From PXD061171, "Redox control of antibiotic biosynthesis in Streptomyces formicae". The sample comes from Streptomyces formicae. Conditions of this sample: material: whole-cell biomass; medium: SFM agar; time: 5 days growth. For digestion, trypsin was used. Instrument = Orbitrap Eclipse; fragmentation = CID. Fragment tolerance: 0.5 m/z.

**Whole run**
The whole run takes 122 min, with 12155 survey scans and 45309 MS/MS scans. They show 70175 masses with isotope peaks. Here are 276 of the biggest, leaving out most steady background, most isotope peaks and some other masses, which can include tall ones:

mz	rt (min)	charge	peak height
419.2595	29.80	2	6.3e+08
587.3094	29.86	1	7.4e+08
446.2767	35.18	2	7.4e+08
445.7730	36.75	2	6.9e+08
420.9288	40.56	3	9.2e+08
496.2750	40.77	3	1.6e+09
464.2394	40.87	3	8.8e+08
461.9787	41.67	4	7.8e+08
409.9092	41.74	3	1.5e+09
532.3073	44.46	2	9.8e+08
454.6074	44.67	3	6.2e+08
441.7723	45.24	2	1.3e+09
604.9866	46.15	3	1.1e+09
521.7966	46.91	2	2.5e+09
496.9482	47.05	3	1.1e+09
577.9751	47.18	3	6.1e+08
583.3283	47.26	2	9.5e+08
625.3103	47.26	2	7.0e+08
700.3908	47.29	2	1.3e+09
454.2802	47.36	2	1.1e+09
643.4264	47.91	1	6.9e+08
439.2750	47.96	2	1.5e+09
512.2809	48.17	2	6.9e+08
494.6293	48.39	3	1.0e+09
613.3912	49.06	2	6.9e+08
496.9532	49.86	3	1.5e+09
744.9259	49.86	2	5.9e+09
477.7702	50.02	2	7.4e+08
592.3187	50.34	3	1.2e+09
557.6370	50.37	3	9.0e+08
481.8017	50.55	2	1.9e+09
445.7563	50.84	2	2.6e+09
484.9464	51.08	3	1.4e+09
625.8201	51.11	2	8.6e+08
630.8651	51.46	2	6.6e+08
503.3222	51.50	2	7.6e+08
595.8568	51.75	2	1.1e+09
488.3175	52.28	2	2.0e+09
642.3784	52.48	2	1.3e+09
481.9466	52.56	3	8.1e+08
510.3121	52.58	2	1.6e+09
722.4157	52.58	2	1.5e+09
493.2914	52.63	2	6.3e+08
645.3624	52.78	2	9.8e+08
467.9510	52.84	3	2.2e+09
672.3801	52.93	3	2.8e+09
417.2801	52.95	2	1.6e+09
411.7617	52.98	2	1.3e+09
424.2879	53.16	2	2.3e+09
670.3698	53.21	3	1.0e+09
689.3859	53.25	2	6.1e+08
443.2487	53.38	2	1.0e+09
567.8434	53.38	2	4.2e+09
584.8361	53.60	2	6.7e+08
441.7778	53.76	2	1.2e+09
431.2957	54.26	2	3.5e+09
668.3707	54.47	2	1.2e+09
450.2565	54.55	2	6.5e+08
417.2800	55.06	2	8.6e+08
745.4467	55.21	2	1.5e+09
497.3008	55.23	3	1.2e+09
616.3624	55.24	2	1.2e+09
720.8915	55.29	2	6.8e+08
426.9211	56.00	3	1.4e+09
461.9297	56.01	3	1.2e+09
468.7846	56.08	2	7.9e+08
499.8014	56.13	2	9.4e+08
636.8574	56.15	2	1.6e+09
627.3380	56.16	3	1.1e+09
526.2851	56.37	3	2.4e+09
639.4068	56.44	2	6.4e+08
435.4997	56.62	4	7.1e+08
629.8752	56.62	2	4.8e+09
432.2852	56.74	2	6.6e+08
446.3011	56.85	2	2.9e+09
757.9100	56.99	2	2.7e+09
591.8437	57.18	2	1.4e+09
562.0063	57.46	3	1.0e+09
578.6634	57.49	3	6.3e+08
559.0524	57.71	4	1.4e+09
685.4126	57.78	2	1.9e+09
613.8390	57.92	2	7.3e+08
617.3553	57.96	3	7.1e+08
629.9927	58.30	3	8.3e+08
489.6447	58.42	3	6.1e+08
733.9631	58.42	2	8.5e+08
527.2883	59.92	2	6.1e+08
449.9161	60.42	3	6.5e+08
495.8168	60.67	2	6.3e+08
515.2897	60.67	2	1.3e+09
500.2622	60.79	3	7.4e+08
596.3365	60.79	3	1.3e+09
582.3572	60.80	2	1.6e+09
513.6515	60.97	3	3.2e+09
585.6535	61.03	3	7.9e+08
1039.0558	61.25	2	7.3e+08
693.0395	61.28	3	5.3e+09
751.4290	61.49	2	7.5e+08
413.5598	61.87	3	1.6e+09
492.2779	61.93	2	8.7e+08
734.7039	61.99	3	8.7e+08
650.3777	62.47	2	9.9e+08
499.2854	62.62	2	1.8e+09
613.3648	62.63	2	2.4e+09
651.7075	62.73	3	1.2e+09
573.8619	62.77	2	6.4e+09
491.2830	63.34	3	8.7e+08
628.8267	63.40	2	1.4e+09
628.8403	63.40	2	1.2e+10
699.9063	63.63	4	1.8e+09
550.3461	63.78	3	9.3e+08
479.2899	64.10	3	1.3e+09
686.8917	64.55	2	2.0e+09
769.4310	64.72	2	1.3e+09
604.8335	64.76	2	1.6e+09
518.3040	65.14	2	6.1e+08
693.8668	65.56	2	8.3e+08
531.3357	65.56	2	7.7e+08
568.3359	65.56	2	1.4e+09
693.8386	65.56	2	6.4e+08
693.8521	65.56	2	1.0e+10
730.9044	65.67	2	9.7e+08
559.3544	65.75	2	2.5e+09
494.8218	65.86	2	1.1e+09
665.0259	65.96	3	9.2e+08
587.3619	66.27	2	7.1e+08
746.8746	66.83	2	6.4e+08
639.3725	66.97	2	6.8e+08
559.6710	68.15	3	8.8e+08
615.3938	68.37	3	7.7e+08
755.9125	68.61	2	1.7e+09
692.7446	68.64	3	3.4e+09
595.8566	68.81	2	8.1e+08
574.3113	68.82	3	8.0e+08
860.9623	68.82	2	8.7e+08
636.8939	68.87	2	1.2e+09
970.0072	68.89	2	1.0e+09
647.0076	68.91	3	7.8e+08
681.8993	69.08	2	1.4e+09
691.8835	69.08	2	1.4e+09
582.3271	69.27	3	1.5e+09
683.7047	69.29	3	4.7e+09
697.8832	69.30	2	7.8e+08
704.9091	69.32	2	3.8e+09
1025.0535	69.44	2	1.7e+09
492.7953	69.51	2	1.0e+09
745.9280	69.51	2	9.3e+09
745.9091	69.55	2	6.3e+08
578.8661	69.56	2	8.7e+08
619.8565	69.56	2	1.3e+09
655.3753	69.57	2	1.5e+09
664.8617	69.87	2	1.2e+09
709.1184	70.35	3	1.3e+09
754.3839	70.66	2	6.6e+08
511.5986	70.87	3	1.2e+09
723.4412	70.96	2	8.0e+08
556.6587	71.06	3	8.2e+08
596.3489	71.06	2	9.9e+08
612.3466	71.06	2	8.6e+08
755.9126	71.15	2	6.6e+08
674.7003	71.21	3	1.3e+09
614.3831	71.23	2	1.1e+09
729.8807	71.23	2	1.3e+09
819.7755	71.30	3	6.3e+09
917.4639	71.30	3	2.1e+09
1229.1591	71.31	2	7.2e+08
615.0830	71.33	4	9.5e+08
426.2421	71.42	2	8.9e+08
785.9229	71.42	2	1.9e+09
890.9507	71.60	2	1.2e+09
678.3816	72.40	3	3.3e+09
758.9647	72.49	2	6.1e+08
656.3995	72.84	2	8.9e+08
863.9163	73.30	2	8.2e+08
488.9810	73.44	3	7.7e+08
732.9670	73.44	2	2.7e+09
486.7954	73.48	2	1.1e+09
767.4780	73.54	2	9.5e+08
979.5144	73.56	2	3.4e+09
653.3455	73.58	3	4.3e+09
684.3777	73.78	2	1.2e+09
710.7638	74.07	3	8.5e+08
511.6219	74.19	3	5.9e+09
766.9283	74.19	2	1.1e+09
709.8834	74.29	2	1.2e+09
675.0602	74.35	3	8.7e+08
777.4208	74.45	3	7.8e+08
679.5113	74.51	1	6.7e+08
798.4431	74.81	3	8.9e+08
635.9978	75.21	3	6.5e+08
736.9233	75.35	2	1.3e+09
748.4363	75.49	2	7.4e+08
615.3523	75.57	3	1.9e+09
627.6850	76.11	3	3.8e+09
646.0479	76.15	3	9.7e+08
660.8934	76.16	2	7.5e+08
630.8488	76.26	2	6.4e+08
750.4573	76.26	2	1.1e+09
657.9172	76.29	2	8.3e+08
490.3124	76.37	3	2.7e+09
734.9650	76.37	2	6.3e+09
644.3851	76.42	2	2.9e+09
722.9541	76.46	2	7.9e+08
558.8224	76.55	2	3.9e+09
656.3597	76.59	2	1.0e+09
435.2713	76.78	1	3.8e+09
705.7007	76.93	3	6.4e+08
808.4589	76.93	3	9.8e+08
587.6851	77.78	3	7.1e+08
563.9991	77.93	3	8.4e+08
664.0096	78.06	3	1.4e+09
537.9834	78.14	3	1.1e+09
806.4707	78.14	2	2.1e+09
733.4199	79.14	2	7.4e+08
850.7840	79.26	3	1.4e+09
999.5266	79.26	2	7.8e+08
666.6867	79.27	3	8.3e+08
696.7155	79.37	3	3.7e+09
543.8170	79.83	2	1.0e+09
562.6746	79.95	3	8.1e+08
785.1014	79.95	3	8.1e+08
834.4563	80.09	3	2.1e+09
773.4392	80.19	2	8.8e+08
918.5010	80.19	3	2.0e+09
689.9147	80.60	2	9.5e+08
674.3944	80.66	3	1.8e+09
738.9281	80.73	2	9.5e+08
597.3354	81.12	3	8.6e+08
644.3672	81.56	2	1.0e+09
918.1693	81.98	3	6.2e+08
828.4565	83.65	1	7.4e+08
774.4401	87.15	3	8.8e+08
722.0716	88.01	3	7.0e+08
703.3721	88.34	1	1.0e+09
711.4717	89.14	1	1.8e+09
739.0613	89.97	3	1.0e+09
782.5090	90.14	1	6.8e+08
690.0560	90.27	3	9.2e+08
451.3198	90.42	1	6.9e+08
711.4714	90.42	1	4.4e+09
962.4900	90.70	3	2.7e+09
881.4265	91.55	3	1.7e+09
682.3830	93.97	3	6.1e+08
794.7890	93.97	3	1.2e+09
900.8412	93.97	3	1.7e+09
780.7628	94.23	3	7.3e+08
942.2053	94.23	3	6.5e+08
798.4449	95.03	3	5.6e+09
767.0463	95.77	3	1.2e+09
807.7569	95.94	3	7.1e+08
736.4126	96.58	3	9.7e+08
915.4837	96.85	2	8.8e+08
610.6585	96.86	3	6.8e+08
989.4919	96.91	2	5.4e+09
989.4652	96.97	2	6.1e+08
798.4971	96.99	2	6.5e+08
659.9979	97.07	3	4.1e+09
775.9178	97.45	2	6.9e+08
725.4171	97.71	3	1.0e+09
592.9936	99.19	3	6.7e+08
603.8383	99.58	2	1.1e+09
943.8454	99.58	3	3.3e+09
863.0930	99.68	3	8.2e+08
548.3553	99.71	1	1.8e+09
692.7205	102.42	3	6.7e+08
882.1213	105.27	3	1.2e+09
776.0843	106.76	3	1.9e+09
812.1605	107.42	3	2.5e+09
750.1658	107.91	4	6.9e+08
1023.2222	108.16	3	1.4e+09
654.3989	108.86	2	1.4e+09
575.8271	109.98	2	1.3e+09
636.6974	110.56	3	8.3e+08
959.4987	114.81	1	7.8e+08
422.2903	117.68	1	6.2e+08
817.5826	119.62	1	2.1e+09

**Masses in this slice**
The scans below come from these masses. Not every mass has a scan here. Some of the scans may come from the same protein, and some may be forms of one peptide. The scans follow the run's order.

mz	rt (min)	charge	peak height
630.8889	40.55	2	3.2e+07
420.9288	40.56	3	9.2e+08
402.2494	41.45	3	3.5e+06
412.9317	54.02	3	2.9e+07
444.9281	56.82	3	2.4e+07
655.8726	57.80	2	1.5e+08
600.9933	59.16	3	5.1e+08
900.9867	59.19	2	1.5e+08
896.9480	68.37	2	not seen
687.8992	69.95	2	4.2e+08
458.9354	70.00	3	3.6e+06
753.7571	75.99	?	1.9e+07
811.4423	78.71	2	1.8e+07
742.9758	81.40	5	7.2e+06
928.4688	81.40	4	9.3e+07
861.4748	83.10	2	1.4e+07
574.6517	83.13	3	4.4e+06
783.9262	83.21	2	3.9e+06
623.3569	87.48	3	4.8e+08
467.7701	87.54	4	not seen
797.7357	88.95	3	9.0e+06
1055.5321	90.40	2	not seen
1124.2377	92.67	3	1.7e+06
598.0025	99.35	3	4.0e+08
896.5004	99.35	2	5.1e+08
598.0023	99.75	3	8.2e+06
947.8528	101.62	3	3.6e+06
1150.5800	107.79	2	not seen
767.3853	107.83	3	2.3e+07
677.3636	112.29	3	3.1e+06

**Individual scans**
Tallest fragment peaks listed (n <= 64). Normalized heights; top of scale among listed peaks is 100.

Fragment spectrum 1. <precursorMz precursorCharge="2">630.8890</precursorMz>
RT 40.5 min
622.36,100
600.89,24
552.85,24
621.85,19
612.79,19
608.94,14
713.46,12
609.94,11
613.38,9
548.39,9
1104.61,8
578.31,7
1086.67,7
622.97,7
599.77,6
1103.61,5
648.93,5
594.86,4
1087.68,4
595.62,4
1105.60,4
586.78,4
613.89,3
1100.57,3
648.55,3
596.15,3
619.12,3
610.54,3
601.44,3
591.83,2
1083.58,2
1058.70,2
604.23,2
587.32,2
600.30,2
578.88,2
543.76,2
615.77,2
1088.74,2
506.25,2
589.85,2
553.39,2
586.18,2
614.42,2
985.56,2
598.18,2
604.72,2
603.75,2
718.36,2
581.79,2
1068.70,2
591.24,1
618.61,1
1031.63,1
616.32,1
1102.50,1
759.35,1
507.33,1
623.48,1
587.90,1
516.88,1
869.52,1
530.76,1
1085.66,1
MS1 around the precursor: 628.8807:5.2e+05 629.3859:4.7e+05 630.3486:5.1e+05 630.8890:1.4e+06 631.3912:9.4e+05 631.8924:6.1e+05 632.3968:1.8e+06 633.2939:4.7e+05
Interpretation: (tmtpro)-SRPIINTR [95%]
From: Pup--protein ligase (pafA, A0A291Q3W6)
What each peak is:
b2	548.39
parent-H2O^2	622.36
y6	713.46
a7	1058.70
b7	1086.67
b7+i	1087.68

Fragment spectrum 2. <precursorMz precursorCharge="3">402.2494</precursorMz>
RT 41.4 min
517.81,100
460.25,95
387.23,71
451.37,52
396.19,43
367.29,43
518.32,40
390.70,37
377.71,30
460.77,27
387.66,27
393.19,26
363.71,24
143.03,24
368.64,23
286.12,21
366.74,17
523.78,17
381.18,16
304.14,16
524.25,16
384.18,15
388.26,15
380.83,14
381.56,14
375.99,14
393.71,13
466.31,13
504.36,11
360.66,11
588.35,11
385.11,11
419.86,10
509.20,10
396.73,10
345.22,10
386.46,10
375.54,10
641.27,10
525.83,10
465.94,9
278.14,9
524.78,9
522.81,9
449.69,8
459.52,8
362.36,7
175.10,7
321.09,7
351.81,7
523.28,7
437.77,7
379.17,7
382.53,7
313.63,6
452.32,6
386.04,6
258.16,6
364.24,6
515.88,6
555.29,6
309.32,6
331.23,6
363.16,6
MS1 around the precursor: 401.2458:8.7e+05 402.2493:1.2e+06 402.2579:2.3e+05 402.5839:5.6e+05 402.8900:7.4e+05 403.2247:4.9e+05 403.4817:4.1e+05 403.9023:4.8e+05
Interpretation: (ac)-SRQLNIK(tmtpro) [85%]
What each peak is:
a2	258.16
b2	286.12
b5^2	321.09
b6^2	377.71
y1	451.37
y1+i	452.32
y5^2	460.25
b5	641.27

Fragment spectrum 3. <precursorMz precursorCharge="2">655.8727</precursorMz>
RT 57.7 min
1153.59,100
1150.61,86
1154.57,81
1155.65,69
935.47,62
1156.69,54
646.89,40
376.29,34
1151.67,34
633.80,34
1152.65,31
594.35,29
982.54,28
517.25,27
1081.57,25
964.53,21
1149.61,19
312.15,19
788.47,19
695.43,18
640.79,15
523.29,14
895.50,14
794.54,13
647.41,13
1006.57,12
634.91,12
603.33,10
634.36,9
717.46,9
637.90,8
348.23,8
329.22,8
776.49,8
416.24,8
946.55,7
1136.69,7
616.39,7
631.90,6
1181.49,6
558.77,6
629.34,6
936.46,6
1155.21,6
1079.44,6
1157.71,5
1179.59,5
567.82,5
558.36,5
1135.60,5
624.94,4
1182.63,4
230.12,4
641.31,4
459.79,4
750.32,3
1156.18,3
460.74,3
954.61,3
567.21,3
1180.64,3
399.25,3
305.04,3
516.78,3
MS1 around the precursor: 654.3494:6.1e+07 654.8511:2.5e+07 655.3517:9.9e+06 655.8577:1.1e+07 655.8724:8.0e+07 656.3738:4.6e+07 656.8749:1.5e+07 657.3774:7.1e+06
Interpretation: (tmtpro)-AFATVTSPGR [99%]
From: Dihydrofolate synthase/folylpolyglutamate synthase (KY5_2728c, A0A291Q898)
What each peak is:
y3-NH3	312.15
y3	329.22
a1	348.23
b1	376.29
y4-NH3	399.25
y4	416.24
y5	517.25
b2	523.29
b3	594.35
y6	616.39
parent-H2O^2	646.89
b4	695.43
y7	717.46
b5-H2O	776.49
y8	788.47
b5	794.54
b6	895.50
y9	935.47
y9+i	936.46
a7	954.61
b7-H2O	964.53
b7	982.54
b9	1136.69

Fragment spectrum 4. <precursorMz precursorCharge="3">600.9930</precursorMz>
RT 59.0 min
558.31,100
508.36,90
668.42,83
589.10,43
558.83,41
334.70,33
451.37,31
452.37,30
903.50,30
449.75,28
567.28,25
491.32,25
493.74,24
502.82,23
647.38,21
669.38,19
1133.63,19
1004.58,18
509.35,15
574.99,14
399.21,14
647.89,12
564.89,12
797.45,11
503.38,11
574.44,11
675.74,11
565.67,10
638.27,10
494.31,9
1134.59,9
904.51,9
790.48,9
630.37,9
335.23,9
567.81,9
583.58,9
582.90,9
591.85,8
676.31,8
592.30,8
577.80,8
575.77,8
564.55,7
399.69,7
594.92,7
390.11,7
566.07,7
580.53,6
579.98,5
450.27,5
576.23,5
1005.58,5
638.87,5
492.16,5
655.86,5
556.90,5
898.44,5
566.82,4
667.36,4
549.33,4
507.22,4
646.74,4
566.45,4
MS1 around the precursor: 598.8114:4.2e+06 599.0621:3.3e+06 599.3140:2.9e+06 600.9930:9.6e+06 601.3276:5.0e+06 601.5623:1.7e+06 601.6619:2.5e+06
Interpretation: (tmtpro)-SVPSDLTEC(cam)GK(tmtpro) [99%]
From: Tat pathway signal sequence domain protein (KY5_6312, A0A291QHP4)
What each peak is:
y3^2	334.70
y4^2	399.21
y5^2	449.75
y1	451.37
b2	491.32
b2+i	492.16
b7^2	502.82
y2	508.36
y2+i	509.35
b8-H2O^2	558.31
b8^2	567.28
y9^2	655.86
y3	668.42
y3+i	669.38
b10^2	675.74
b5	790.48
y4	797.45
y5	898.44
b6	903.50
b6+i	904.51
b7	1004.58
b7+i	1005.58
b8	1133.63
b8+i	1134.59

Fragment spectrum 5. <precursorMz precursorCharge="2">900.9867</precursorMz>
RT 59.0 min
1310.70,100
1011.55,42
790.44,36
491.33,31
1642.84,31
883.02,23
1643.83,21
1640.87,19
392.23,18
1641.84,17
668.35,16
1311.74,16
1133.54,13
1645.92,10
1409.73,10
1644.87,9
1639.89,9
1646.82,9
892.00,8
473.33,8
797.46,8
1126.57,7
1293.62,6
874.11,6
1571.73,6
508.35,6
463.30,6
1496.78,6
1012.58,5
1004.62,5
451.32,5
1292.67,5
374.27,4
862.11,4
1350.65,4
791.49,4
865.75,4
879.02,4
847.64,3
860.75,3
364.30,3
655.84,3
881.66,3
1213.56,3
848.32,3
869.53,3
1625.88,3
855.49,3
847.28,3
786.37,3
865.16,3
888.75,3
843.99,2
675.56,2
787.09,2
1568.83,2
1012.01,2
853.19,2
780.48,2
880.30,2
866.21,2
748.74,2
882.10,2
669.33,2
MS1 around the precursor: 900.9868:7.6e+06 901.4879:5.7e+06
Same neutral mass as scan 4, at another charge and at about the same time. The peaks in common include scan 4's b5, b7, b8, y1, y2, y3, y4 and y9^2.
Interpretation: (tmtpro)-SVPSDLTEC(cam)GK(tmtpro) [99%]
From: Tat pathway signal sequence domain protein (KY5_6312, A0A291QHP4)
What each peak is:
a1	364.30
b1	392.23
y1	451.32
a2	463.30
b2-H2O	473.33
b2	491.33
y2	508.35
y9^2	655.84
y3	668.35
y3+i	669.33
y4-NH3	780.48
b5	790.44
b5+i	791.49
y4	797.46
parent-H2O^2	892.00
b7	1004.62
y6	1011.55
y7	1126.57
b8	1133.54
y8	1213.56
y9-H2O	1292.67
y9	1310.70
y9+i	1311.74
b10	1350.65
y10	1409.73

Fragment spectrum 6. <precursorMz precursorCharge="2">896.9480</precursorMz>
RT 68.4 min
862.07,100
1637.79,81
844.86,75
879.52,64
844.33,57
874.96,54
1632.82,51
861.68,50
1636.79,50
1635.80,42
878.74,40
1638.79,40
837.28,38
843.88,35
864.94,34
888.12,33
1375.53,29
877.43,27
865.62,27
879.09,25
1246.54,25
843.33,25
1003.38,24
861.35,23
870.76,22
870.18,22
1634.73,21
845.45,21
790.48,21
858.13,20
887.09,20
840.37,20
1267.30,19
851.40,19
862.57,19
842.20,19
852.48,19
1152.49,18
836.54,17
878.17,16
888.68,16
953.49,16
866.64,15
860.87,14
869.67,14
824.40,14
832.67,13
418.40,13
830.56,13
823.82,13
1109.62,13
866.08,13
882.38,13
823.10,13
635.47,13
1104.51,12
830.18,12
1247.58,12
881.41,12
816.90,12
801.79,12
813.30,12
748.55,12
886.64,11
Interpretation: (tmtpro)-LENEYGVTC(cam)TFR [50%]
From: Pup--protein ligase (pafA, A0A291Q3W6), if the peptide is right
What each peak is:
b1	418.40
b4	790.48
y7	840.37
parent-H2O^2	888.12
b5	953.49
y8	1003.38
b7	1109.62
y10	1246.54
y10+i	1247.58
y11	1375.53

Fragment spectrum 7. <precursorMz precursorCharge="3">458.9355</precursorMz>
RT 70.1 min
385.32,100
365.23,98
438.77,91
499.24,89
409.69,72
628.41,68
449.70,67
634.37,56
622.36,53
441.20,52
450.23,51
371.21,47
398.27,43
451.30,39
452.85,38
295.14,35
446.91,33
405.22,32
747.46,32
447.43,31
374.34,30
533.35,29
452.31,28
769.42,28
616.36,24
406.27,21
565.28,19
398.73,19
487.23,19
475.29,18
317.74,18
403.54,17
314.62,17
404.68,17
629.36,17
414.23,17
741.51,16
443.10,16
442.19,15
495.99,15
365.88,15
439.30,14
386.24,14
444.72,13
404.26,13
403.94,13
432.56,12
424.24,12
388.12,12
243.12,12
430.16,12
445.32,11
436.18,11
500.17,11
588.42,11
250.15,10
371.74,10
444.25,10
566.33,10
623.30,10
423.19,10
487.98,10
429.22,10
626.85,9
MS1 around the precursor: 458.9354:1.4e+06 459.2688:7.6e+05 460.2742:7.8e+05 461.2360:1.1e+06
Interpretation: (tmtpro)-DLTLENPIR [99%]
From: Pup--protein ligase (pafA, A0A291Q3W6)
What each peak is:
y4^2	250.15
y5^2	314.62
b4-H2O^2	365.23
y6^2	371.21
b4^2	374.34
y3	385.32
y3+i	386.24
b5^2	438.77
b6^2	495.99
y4	499.24
y4+i	500.17
b2	533.35
b3-H2O	616.36
y5	628.41
y5+i	629.36
b3	634.37
y6	741.51
b4	747.46

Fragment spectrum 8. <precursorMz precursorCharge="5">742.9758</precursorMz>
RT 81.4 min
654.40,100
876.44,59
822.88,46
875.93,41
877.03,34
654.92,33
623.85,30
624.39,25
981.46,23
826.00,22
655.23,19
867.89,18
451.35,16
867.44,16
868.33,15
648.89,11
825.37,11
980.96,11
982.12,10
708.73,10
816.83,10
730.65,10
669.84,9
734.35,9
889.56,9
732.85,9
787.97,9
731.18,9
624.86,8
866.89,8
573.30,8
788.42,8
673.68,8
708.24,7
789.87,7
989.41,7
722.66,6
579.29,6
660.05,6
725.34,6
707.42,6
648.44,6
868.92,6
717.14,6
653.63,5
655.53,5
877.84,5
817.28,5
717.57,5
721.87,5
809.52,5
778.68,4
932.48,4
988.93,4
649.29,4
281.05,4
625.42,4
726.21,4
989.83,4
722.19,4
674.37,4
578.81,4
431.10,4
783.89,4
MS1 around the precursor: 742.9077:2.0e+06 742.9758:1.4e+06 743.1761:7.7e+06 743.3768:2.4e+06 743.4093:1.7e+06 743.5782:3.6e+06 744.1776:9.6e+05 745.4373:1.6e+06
Interpretation: (tmtpro)-LYLDVGSHPEYATPEC(cam)DNVTELVTHDK(tmtpro) [99%]
From: Pup--protein ligase (pafA, A0A291Q3W6)
What each peak is:
y1	451.35
y7^2	573.30
y8^2	623.85
y14^3	654.40
b10^2	708.73
y10^2	730.65
y11^2	787.97
b4	809.52
b12^2	825.37
y12^2	867.89
b13^2	876.44
y13^2	932.48
y14^2	981.46

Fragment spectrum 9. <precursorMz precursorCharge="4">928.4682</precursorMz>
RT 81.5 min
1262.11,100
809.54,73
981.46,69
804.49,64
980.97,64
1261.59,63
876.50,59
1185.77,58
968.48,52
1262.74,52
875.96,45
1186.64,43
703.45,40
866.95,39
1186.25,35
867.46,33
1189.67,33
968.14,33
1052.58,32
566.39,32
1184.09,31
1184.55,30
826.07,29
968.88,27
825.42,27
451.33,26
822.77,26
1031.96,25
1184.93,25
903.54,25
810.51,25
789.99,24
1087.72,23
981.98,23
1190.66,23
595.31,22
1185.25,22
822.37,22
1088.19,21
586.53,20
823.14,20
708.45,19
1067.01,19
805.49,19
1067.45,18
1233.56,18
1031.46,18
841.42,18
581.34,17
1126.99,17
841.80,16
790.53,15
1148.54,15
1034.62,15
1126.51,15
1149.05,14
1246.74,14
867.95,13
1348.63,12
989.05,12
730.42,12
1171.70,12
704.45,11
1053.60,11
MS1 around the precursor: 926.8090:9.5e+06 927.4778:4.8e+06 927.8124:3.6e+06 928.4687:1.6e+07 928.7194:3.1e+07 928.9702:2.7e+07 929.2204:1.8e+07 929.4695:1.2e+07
The same neutral mass as scan 8, in a different charge state and at about the same time. The peaks in common include scan 8's b4, b10^2, b12^2, b13^2, y1, y10^2 and y14^2.
Interpretation: (tmtpro)-LYLDVGSHPEYATPEC(cam)DNVTELVTHDK(tmtpro) [99%]
From: Pup--protein ligase (pafA, A0A291Q3W6)
What each peak is:
y1	451.33
y2	566.39
b2	581.34
b8^2	595.31
y3	703.45
y3+i	704.45
b10^2	708.45
y10^2	730.42
b11^2	789.99
y4	804.49
y4+i	805.49
b4	809.54
b4+i	810.51
b12^2	825.42
b13-H2O^2	866.95
b13^2	875.96
y5	903.54
y23^3	968.48
y14^2	981.46
b15^2	989.05
y15^2	1031.46
b7-H2O	1034.62
b7	1052.58
b7+i	1053.60
y16^2	1067.01
b17^2	1126.51
y17^2	1148.54
b8-H2O	1171.70
b8	1189.67
b8+i	1190.66
y8	1246.74
y19^2	1261.59
b21^2	1348.63

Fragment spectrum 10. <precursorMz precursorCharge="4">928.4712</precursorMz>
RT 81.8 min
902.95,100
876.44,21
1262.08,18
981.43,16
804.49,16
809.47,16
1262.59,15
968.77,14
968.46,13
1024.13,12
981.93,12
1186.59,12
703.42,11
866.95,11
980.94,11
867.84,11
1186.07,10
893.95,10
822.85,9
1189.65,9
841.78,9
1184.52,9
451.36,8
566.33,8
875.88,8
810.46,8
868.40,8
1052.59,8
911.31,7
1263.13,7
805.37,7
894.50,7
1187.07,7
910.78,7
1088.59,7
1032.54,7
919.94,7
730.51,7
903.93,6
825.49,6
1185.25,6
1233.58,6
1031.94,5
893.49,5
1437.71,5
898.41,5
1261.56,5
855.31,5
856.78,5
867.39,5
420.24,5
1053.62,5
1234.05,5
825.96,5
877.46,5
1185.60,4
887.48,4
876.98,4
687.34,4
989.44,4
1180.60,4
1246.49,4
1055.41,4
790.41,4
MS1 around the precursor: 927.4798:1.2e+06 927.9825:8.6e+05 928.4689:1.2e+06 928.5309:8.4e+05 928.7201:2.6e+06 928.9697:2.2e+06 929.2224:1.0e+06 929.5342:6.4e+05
Same precursor as scan 9 and at about the same time. Recurring here: that scan's y1, y2, y3, y4, y10^2, y14^2, y19^2 and y23^3.
Interpretation: (tmtpro)-LYLDVGSHPEYATPEC(cam)DNVTELVTHDK(tmtpro) [99%]
From: Pup--protein ligase (pafA, A0A291Q3W6)
What each peak is:
y1	451.36
y2	566.33
y3	703.42
y10^2	730.51
y4	804.49
y4+i	805.37
b4	809.47
b4+i	810.46
b12^2	825.49
y19^3	841.78
b13-H2O^2	866.95
b13^2	876.44
y23^3	968.46
y14^2	981.43
b7	1052.59
b7+i	1053.62
b8	1189.65
y19^2	1262.08

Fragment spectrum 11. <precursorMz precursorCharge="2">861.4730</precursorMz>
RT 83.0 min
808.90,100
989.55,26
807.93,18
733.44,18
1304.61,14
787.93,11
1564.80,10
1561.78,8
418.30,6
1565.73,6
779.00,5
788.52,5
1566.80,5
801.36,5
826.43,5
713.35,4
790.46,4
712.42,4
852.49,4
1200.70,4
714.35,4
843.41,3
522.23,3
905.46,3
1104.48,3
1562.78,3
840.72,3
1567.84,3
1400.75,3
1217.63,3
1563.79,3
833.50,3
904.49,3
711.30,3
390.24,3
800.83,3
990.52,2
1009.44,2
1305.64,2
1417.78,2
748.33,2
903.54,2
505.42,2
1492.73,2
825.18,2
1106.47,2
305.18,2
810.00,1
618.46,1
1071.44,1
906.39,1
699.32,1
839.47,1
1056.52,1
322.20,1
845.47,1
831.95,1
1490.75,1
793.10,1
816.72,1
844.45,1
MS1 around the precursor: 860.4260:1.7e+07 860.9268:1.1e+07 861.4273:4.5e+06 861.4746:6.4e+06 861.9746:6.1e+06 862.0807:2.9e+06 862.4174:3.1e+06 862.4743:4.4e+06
Interpretation: (tmtpro)-ISLDGAPIEAERF [99%]
From: Dihydrofolate synthase/folylpolyglutamate synthase (KY5_2728c, A0A291Q898)
What each peak is:
y2	322.20
a1	390.24
b1	418.30
y4	522.23
b4	733.44
b12^2	779.00
b5	790.46
a6	833.50
parent-H2O^2	852.49
y9	989.55
y9+i	990.52
y10	1104.48
b9	1200.70
y11	1217.63
y12	1304.61
y12+i	1305.64
b11	1400.75

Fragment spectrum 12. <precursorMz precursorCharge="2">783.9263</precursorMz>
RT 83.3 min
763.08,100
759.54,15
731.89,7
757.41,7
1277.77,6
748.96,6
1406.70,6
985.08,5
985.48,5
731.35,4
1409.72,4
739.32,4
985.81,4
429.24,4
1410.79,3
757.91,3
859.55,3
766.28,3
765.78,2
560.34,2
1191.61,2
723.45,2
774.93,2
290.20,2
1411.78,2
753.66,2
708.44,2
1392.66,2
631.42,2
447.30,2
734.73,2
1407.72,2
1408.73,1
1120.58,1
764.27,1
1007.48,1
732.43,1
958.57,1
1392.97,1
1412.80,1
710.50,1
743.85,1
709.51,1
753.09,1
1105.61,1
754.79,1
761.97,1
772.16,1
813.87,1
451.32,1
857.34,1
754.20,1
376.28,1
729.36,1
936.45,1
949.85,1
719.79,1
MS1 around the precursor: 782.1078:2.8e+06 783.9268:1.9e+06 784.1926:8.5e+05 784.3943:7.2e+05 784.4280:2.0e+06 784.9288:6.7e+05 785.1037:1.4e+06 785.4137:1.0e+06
Interpretation: (tmtpro)-AALAVEVFGDDR [90%]
From: Dihydrofolate synthase/folylpolyglutamate synthase (KY5_2728c, A0A291Q898)
What each peak is:
y2	290.20
b2-H2O	429.24
b3	560.34
parent-H2O^2	774.93
b6	859.55
y11	1191.61
b10	1277.77

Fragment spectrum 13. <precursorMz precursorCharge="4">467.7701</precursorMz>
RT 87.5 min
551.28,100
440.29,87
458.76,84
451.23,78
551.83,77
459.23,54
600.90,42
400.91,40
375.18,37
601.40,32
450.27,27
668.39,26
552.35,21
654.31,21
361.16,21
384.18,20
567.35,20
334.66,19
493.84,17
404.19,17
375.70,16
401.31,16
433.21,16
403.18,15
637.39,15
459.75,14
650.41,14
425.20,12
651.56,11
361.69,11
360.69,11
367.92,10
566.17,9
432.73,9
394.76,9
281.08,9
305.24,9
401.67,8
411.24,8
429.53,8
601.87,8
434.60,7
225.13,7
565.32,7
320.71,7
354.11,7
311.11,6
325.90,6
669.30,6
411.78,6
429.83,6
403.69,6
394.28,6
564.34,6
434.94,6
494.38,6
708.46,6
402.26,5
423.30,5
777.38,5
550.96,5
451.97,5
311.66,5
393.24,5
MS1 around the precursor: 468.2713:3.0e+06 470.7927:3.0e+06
Interpretation: (tmtpro)-DFTVDWVHLK(tmtpro) [99%]
From: Pup--protein ligase (pafA, A0A291Q3W6)
What each peak is:
y4^2 or y7^3	400.91
y1	451.23
y5^2	493.84
y6^2	551.28
y2	564.34
b2	567.35
y7^2	600.90
b3-H2O	650.41
b3	668.39
b3+i	669.30

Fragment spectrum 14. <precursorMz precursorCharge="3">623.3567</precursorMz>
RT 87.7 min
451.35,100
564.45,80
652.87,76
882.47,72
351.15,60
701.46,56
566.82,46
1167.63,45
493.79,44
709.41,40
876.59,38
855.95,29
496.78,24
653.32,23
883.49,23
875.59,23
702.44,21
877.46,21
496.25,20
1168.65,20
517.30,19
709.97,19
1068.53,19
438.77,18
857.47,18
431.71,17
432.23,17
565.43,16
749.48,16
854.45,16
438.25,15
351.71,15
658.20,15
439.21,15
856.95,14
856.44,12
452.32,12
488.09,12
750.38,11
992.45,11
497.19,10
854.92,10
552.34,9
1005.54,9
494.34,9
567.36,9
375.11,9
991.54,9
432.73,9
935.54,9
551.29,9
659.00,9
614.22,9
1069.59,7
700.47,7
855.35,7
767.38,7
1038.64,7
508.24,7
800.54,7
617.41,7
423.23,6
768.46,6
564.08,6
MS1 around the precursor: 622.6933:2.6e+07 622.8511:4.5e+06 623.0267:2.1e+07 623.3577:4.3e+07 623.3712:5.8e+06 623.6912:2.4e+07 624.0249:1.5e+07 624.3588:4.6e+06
Same neutral mass as scan 13, at another charge and at about the same time. Recurring here: scan 13's b2, y1, y2, y5^2 and y6^2.
Interpretation: (tmtpro)-DFTVDWVHLK(tmtpro) [99%]
From: Pup--protein ligase (pafA, A0A291Q3W6)
What each peak is:
y1	451.35
y1+i	452.32
y5^2	493.79
y6^2	551.29
y2	564.45
y2+i	565.43
b2	567.36
parent-H2O^3	617.41
b8^2	652.87
b9-H2O^2	700.47
y3	701.46
y3+i	702.44
b9^2	709.41
b4-H2O	749.48
b4	767.38
y4	800.54
b5	882.47
b5+i	883.49
b6	1068.53
b6+i	1069.59
b7	1167.63
b7+i	1168.65

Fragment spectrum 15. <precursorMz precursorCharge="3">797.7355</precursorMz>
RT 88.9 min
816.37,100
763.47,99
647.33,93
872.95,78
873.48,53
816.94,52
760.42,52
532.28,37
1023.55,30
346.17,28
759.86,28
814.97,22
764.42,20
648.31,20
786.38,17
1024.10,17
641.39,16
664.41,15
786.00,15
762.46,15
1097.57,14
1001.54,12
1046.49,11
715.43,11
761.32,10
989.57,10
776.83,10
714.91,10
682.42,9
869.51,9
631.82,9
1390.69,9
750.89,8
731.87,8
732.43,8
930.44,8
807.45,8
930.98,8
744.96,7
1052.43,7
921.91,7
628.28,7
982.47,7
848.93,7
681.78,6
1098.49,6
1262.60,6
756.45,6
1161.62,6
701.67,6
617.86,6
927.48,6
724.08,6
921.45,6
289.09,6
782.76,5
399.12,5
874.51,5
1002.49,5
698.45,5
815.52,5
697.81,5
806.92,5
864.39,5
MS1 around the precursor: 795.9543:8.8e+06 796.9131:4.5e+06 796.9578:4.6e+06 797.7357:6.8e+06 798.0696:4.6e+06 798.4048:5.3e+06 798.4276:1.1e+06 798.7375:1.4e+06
Interpretation: (tmtpro)-MLDVPEGDTQQLIDWGNR [99%]
From: Putative cytochrome P450 hydroxylase (KY5_2597, A0A291Q7Z9)
What each peak is:
y2	289.09
y3	346.17
y4	532.28
b9^2	631.82
y5	647.33
y5+i	648.31
b3	664.41
b11-H2O^2	750.89
b11^2	759.86
y6	760.42
y6+i	761.32
b4	763.47
b4+i	764.42
b12-H2O^2	807.45
y14^2	814.97
b12^2	816.37
b13^2	872.95
y7	873.48
y7+i	874.51
b14^2	930.44
b6	989.57
y8	1001.54
y8+i	1002.49
b15^2	1023.55
b7	1046.49
b8	1161.62
b9	1262.60
b10	1390.69

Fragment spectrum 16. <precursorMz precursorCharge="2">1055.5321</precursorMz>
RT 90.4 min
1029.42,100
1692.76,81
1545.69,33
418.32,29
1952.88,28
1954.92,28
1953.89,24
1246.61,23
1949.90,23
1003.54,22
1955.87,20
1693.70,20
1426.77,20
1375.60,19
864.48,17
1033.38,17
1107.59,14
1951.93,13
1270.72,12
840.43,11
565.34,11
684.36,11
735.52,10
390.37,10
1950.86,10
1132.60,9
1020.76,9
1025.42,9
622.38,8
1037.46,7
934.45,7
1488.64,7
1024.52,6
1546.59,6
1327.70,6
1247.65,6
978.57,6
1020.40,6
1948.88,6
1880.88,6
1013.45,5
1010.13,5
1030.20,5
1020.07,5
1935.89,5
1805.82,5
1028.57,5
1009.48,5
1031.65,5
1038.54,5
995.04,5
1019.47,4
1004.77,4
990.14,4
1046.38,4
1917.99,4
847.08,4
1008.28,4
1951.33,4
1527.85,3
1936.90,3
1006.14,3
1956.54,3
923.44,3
Interpretation: (tmtpro)-IFGLENEYGVTC(cam)TFR [99%]
From: Pup--protein ligase (pafA, A0A291Q3W6)
What each peak is:
a1	390.37
b1	418.32
b2	565.34
b3	622.38
y5	684.36
b4	735.52
y7	840.43
y14^2	847.08
b5	864.48
b6	978.57
y8	1003.54
b7	1107.59
y9	1132.60
y10	1246.61
y10+i	1247.65
b8	1270.72
b9	1327.70
y11	1375.60
b10	1426.77
y12	1488.64
b11	1527.85
y13	1545.69
y13+i	1546.59
y14	1692.76
y14+i	1693.70
b14-H2O	1917.99
b14	1935.89
b14+i	1936.90

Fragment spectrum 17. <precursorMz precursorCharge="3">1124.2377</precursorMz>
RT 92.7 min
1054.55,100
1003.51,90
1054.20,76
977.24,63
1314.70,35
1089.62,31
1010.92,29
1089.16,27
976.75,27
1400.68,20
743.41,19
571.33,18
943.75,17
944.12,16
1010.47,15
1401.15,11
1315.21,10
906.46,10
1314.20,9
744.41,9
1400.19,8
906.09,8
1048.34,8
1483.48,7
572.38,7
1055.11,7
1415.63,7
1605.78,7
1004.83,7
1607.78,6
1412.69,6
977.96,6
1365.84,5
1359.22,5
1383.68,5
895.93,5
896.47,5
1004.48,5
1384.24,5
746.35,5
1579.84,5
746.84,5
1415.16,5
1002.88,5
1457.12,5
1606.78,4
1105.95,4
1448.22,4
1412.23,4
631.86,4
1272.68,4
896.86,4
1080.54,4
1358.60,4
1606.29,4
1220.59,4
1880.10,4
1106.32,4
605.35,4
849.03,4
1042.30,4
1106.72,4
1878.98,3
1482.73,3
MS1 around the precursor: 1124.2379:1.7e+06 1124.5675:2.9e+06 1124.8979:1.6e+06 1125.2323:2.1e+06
Interpretation: (tmtpro)-TAAGPPPLAIGDVDLADN(deam)DRFTDGDLPWR [40%]; else (tmtpro)-TAAGPPPLAIGDVDLADNDRFTDGDLPWR with an M+1 precursor [40%]
The 1 Da shift has two readings: isotope or deamidation.
From: Putative cytochrome P450 hydroxylase (KY5_2597, A0A291Q7Z9)
What each peak is (first sequence):
y4	571.33
y4+i	572.38
b4	605.35
y10^2	631.86
y6	743.41
y6+i	744.41
y12^2	746.84
y17^2	1003.51
b19^2	1054.55
y19^2	1089.62
b23^2	1314.70
b12	1365.84
y25^2	1383.68
b25^2	1400.68
y26^2	1412.23
y28^2	1483.48
b14	1579.84
y13	1607.78
b17	1878.98
b17+i	1880.10

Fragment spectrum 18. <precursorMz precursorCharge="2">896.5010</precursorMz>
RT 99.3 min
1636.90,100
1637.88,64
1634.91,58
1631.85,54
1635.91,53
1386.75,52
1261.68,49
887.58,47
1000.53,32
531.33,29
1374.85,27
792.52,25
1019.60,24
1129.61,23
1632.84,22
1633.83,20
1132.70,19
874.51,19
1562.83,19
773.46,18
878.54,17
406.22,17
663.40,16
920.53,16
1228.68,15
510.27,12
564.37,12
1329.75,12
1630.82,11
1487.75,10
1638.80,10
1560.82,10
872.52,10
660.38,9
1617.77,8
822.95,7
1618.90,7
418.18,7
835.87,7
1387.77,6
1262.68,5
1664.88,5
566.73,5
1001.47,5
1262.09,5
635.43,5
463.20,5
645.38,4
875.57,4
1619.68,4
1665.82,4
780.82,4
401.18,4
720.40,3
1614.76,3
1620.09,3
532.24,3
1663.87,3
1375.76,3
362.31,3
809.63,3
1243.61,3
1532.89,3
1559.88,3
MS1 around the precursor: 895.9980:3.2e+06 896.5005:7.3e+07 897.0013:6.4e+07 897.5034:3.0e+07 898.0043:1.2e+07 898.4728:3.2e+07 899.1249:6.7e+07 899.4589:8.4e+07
Interpretation: (tmtpro)-TGTVEQVLELWGR [99%]
From: Pup--protein ligase (pafA, A0A291Q3W6)
What each peak is:
y3-NH3	401.18
b1	406.22
y3	418.18
b2	463.20
y4	531.33
y4+i	532.24
b3	564.37
a4	635.43
b4-H2O	645.38
y5	660.38
b4	663.40
y6	773.46
b5	792.52
y7	872.52
parent-H2O^2	887.58
b6	920.53
y8	1000.53
y8+i	1001.47
b7	1019.60
y9	1129.61
b8	1132.70
y10	1228.68
b9-H2O	1243.61
b9	1261.68
y11	1329.75
b10	1374.85
b10+i	1375.76
y12	1386.75
y12+i	1387.77
a11	1532.89
b11	1560.82
b12	1617.77
b12+i	1618.90

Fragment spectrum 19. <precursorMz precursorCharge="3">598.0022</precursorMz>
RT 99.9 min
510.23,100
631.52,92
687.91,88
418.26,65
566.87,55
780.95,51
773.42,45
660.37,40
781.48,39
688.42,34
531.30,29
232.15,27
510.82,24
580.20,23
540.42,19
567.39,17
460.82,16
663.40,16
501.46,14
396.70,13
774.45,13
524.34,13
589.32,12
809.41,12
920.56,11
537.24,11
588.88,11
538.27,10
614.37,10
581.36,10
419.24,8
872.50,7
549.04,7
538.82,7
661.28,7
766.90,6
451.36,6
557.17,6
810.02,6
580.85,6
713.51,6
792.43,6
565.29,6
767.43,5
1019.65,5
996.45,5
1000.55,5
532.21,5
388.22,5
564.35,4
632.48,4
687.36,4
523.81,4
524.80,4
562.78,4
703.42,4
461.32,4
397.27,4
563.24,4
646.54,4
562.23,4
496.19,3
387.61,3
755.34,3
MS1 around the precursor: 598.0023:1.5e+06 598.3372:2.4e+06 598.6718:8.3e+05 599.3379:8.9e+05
The same neutral mass as scan 18, at another charge. The peaks in common include scan 18's b6, b7, y3, y4, y5, y6, y7 and y8.
Interpretation: (tmtpro)-TGTVEQVLELWGR [99%]
From: Pup--protein ligase (pafA, A0A291Q3W6)
What each peak is:
y2	232.15
b5^2	396.70
y3	418.26
y3+i	419.24
b6^2	460.82
b7^2	510.23
y4	531.30
y4+i	532.21
b3	564.35
y9^2	565.29
b8^2	566.87
b9^2	631.52
y5	660.37
y5+i	661.28
b4	663.40
b10^2	687.91
y6	773.42
b11^2	780.95
b5	792.43
b12^2	809.41
y7	872.50
b6	920.56
y8	1000.55
b7	1019.65

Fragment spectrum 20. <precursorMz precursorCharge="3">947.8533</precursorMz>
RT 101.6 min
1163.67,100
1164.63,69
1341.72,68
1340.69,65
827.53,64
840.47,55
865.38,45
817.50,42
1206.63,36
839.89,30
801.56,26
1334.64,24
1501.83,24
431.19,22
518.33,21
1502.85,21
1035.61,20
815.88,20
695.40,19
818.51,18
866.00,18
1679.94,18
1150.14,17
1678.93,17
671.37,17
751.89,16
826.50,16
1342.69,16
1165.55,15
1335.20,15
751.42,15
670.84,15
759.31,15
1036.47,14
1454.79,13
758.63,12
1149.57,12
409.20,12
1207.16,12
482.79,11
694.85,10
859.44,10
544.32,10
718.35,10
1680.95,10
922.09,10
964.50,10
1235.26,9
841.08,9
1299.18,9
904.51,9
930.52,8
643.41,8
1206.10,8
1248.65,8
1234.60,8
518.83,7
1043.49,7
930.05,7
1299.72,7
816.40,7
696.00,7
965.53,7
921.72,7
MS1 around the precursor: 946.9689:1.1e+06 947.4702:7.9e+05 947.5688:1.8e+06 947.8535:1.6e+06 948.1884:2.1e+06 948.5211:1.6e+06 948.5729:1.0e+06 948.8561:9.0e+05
Interpretation: (tmtpro)-DQVAVFAQPGALPAEALTDVIGQAR [99%]
From: Thioredoxin (KY5_7474c, A0A291QLQ6)
What each peak is:
y4	431.19
b6^2	482.79
b7^2	518.33
y5	544.32
y6	643.41
y13^2	670.84
b11^2	694.85
b4	718.35
b12^2	751.89
b5	817.50
b5+i	818.51
b14-H2O^2	826.50
y17^2	839.89
y8	859.44
y19-H2O^2	930.52
b6	964.50
b6+i	965.53
b7	1035.61
b7+i	1036.47
y10	1043.49
b20^2	1149.57
b8	1163.67
b8+i	1164.63
b21^2	1206.63
b22^2	1234.60
b23^2	1299.18
b10-H2O	1299.72
b24^2	1334.64
y13	1340.69
y13+i	1341.72
b12	1501.83
b12+i	1502.85
y17	1678.93
y17+i	1679.94

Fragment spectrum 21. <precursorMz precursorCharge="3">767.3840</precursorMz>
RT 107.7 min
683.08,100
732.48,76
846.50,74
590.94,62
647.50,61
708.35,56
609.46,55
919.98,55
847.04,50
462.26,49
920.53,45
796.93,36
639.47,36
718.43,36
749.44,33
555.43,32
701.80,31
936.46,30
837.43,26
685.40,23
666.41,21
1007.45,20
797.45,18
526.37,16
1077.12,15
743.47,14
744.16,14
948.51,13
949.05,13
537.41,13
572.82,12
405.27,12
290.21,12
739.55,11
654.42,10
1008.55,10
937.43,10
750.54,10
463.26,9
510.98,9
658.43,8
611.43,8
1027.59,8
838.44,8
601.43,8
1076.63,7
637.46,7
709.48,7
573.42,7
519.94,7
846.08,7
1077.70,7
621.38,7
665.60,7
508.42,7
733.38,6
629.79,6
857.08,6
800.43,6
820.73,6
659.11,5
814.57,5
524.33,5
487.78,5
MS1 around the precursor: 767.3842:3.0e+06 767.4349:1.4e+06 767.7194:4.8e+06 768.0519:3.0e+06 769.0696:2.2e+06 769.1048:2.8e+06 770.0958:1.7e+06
Interpretation: (tmtpro)-AM(ox)DADTLAALAVEVFGDDR [99%]
From: Dihydrofolate synthase/folylpolyglutamate synthase (KY5_2728c, A0A291Q898)
What each peak is:
y2	290.21
y3	405.27
y4	462.26
y4+i	463.26
b9^2	590.94
y5	609.46
b10^2	647.50
b11^2	683.08
y6	708.35
b12^2	732.48
y7	837.43
y7+i	838.44
b14^2	846.50
b15^2	919.98
y8	936.46
y8+i	937.43
b16^2	948.51
y9	1007.45
y9+i	1008.55

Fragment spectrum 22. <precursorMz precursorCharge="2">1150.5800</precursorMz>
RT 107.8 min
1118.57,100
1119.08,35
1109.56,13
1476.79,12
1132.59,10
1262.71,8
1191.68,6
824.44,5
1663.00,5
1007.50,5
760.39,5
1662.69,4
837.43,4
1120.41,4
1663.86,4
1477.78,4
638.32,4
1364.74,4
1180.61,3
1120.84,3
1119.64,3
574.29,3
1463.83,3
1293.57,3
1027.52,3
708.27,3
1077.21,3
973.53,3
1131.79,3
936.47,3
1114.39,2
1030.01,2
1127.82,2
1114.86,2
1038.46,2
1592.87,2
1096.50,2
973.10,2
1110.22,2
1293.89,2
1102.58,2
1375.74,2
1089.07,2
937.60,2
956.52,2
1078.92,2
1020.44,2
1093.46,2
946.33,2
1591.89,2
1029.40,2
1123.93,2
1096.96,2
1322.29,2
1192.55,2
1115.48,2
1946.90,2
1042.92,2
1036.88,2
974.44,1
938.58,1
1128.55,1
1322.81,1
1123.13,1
The same neutral mass as scan 21, at another charge and at about the same time. The peaks in common include scan 21's y6, y7, y8 and y9.
Interpretation: (tmtpro)-AM(ox)DADTLAALAVEVFGDDR [90%]
From: Dihydrofolate synthase/folylpolyglutamate synthase (KY5_2728c, A0A291Q898)
What each peak is:
b3	638.32
y6	708.27
b5	824.44
y7	837.43
y8	936.47
y8+i	937.60
y9	1007.50
b7	1038.46
y10-H2O	1102.58
b8	1109.56
b9	1180.61
y11	1191.68
y11+i	1192.55
y12	1262.71
b10	1293.57
b11	1364.74
y13	1375.74
b12	1463.83
y14	1476.79
y14+i	1477.78
b13	1592.87
y16	1663.00
y16+i	1663.86

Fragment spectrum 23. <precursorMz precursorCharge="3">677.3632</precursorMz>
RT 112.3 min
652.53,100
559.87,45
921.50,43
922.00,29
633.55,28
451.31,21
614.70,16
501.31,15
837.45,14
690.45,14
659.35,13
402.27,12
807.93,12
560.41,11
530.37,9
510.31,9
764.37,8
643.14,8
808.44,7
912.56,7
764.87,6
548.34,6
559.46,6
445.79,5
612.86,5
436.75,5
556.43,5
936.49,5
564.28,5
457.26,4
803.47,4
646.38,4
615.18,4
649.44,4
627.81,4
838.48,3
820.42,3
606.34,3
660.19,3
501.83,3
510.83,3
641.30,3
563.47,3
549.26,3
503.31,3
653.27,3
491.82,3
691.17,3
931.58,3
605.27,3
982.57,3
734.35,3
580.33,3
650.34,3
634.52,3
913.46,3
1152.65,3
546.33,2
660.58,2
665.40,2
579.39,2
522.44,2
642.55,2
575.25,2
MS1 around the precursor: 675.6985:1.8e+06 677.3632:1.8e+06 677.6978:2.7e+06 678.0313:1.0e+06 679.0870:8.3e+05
Interpretation: (tmtpro)-ATAAAISEVFDFSNLIG [90%]
From: Dihydrofolate synthase/folylpolyglutamate synthase (KY5_2728c, A0A291Q898)
What each peak is:
b6^2	402.27
b8-H2O^2	501.31
y5	503.31
b8^2	510.31
b3-H2O	530.37
b3	548.34
b3+i	549.26
b9^2	559.87
b10^2	633.55
b5	690.45
b12^2	764.37
b6	803.47
b13^2	807.93
b15^2	921.50

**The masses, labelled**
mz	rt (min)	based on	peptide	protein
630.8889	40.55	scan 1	(tmtpro)-SRPIINTR	pafA
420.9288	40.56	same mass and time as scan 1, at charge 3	(tmtpro)-SRPIINTR	pafA
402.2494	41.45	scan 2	(ac)-SRQLNIK(tmtpro)	-
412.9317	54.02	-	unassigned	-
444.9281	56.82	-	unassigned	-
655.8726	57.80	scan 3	(tmtpro)-AFATVTSPGR	Dihydrofolate synthase/folylpolyglutamate synthase (A0A291Q898)
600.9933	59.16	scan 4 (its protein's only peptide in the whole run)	(tmtpro)-SVPSDLTEC(cam)GK(tmtpro)	Tat pathway signal sequence domain protein (A0A291QHP4) (rests on one peptide)
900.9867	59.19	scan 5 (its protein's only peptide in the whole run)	(tmtpro)-SVPSDLTEC(cam)GK(tmtpro)	Tat pathway signal sequence domain protein (A0A291QHP4) (rests on one peptide)
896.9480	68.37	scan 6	(tmtpro)-LENEYGVTC(cam)TFR (uncertain)	pafA, if the peptide is right
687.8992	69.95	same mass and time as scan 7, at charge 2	(tmtpro)-DLTLENPIR	pafA
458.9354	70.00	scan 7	(tmtpro)-DLTLENPIR	pafA
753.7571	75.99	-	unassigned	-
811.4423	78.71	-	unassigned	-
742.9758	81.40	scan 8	(tmtpro)-LYLDVGSHPEYATPEC(cam)DNVTELVTHDK(tmtpro)	pafA
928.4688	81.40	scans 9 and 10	(tmtpro)-LYLDVGSHPEYATPEC(cam)DNVTELVTHDK(tmtpro)	pafA
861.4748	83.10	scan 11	(tmtpro)-ISLDGAPIEAERF	Dihydrofolate synthase/folylpolyglutamate synthase (A0A291Q898)
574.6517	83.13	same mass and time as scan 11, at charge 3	(tmtpro)-ISLDGAPIEAERF	Dihydrofolate synthase/folylpolyglutamate synthase (A0A291Q898)
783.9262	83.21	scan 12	(tmtpro)-AALAVEVFGDDR	Dihydrofolate synthase/folylpolyglutamate synthase (A0A291Q898)
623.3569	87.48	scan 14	(tmtpro)-DFTVDWVHLK(tmtpro)	pafA
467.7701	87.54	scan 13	(tmtpro)-DFTVDWVHLK(tmtpro)	pafA
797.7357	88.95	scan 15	(tmtpro)-MLDVPEGDTQQLIDWGNR	Putative cytochrome P450 hydroxylase (A0A291Q7Z9)
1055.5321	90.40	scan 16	(tmtpro)-IFGLENEYGVTC(cam)TFR	pafA
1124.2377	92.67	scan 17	(tmtpro)-TAAGPPPLAIGDVDLADN(deam)DRFTDGDLPWR (uncertain)	Putative cytochrome P450 hydroxylase (A0A291Q7Z9)
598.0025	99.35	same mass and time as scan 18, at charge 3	(tmtpro)-TGTVEQVLELWGR	pafA
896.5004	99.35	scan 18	(tmtpro)-TGTVEQVLELWGR	pafA
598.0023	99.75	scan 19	(tmtpro)-TGTVEQVLELWGR	pafA
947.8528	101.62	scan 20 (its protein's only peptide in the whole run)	(tmtpro)-DQVAVFAQPGALPAEALTDVIGQAR	Thioredoxin (A0A291QLQ6) (rests on one peptide)
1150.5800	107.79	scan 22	(tmtpro)-AM(ox)DADTLAALAVEVFGDDR	Dihydrofolate synthase/folylpolyglutamate synthase (A0A291Q898)
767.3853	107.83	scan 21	(tmtpro)-AM(ox)DADTLAALAVEVFGDDR	Dihydrofolate synthase/folylpolyglutamate synthase (A0A291Q898)
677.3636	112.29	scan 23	(tmtpro)-ATAAAISEVFDFSNLIG	Dihydrofolate synthase/folylpolyglutamate synthase (A0A291Q898)

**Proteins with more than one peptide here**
- Scans 1, 7, 8, 9, 10, 13, 14, 16, 18 and 19: 6 peptides of Pup--protein ligase (pafA, A0A291Q3W6). These scans cover residues 5-19, 54-80, 186-193, 242-250, 297-309 and 415-424 of its 453 residues. Scan 6 may belong here too.
- Scans 3, 11, 12, 21, 22 and 23: 5 peptides of Dihydrofolate synthase/folylpolyglutamate synthase (KY5_2728c, A0A291Q898). These scans cover residues 162-174, 372-381, 404-420 and 454-472 of its 520 residues.
- Scans 15 and 17: 2 peptides of Putative cytochrome P450 hydroxylase (KY5_2597, A0A291Q7Z9). These scans cover residues 3-31 and 161-178 of its 424 residues.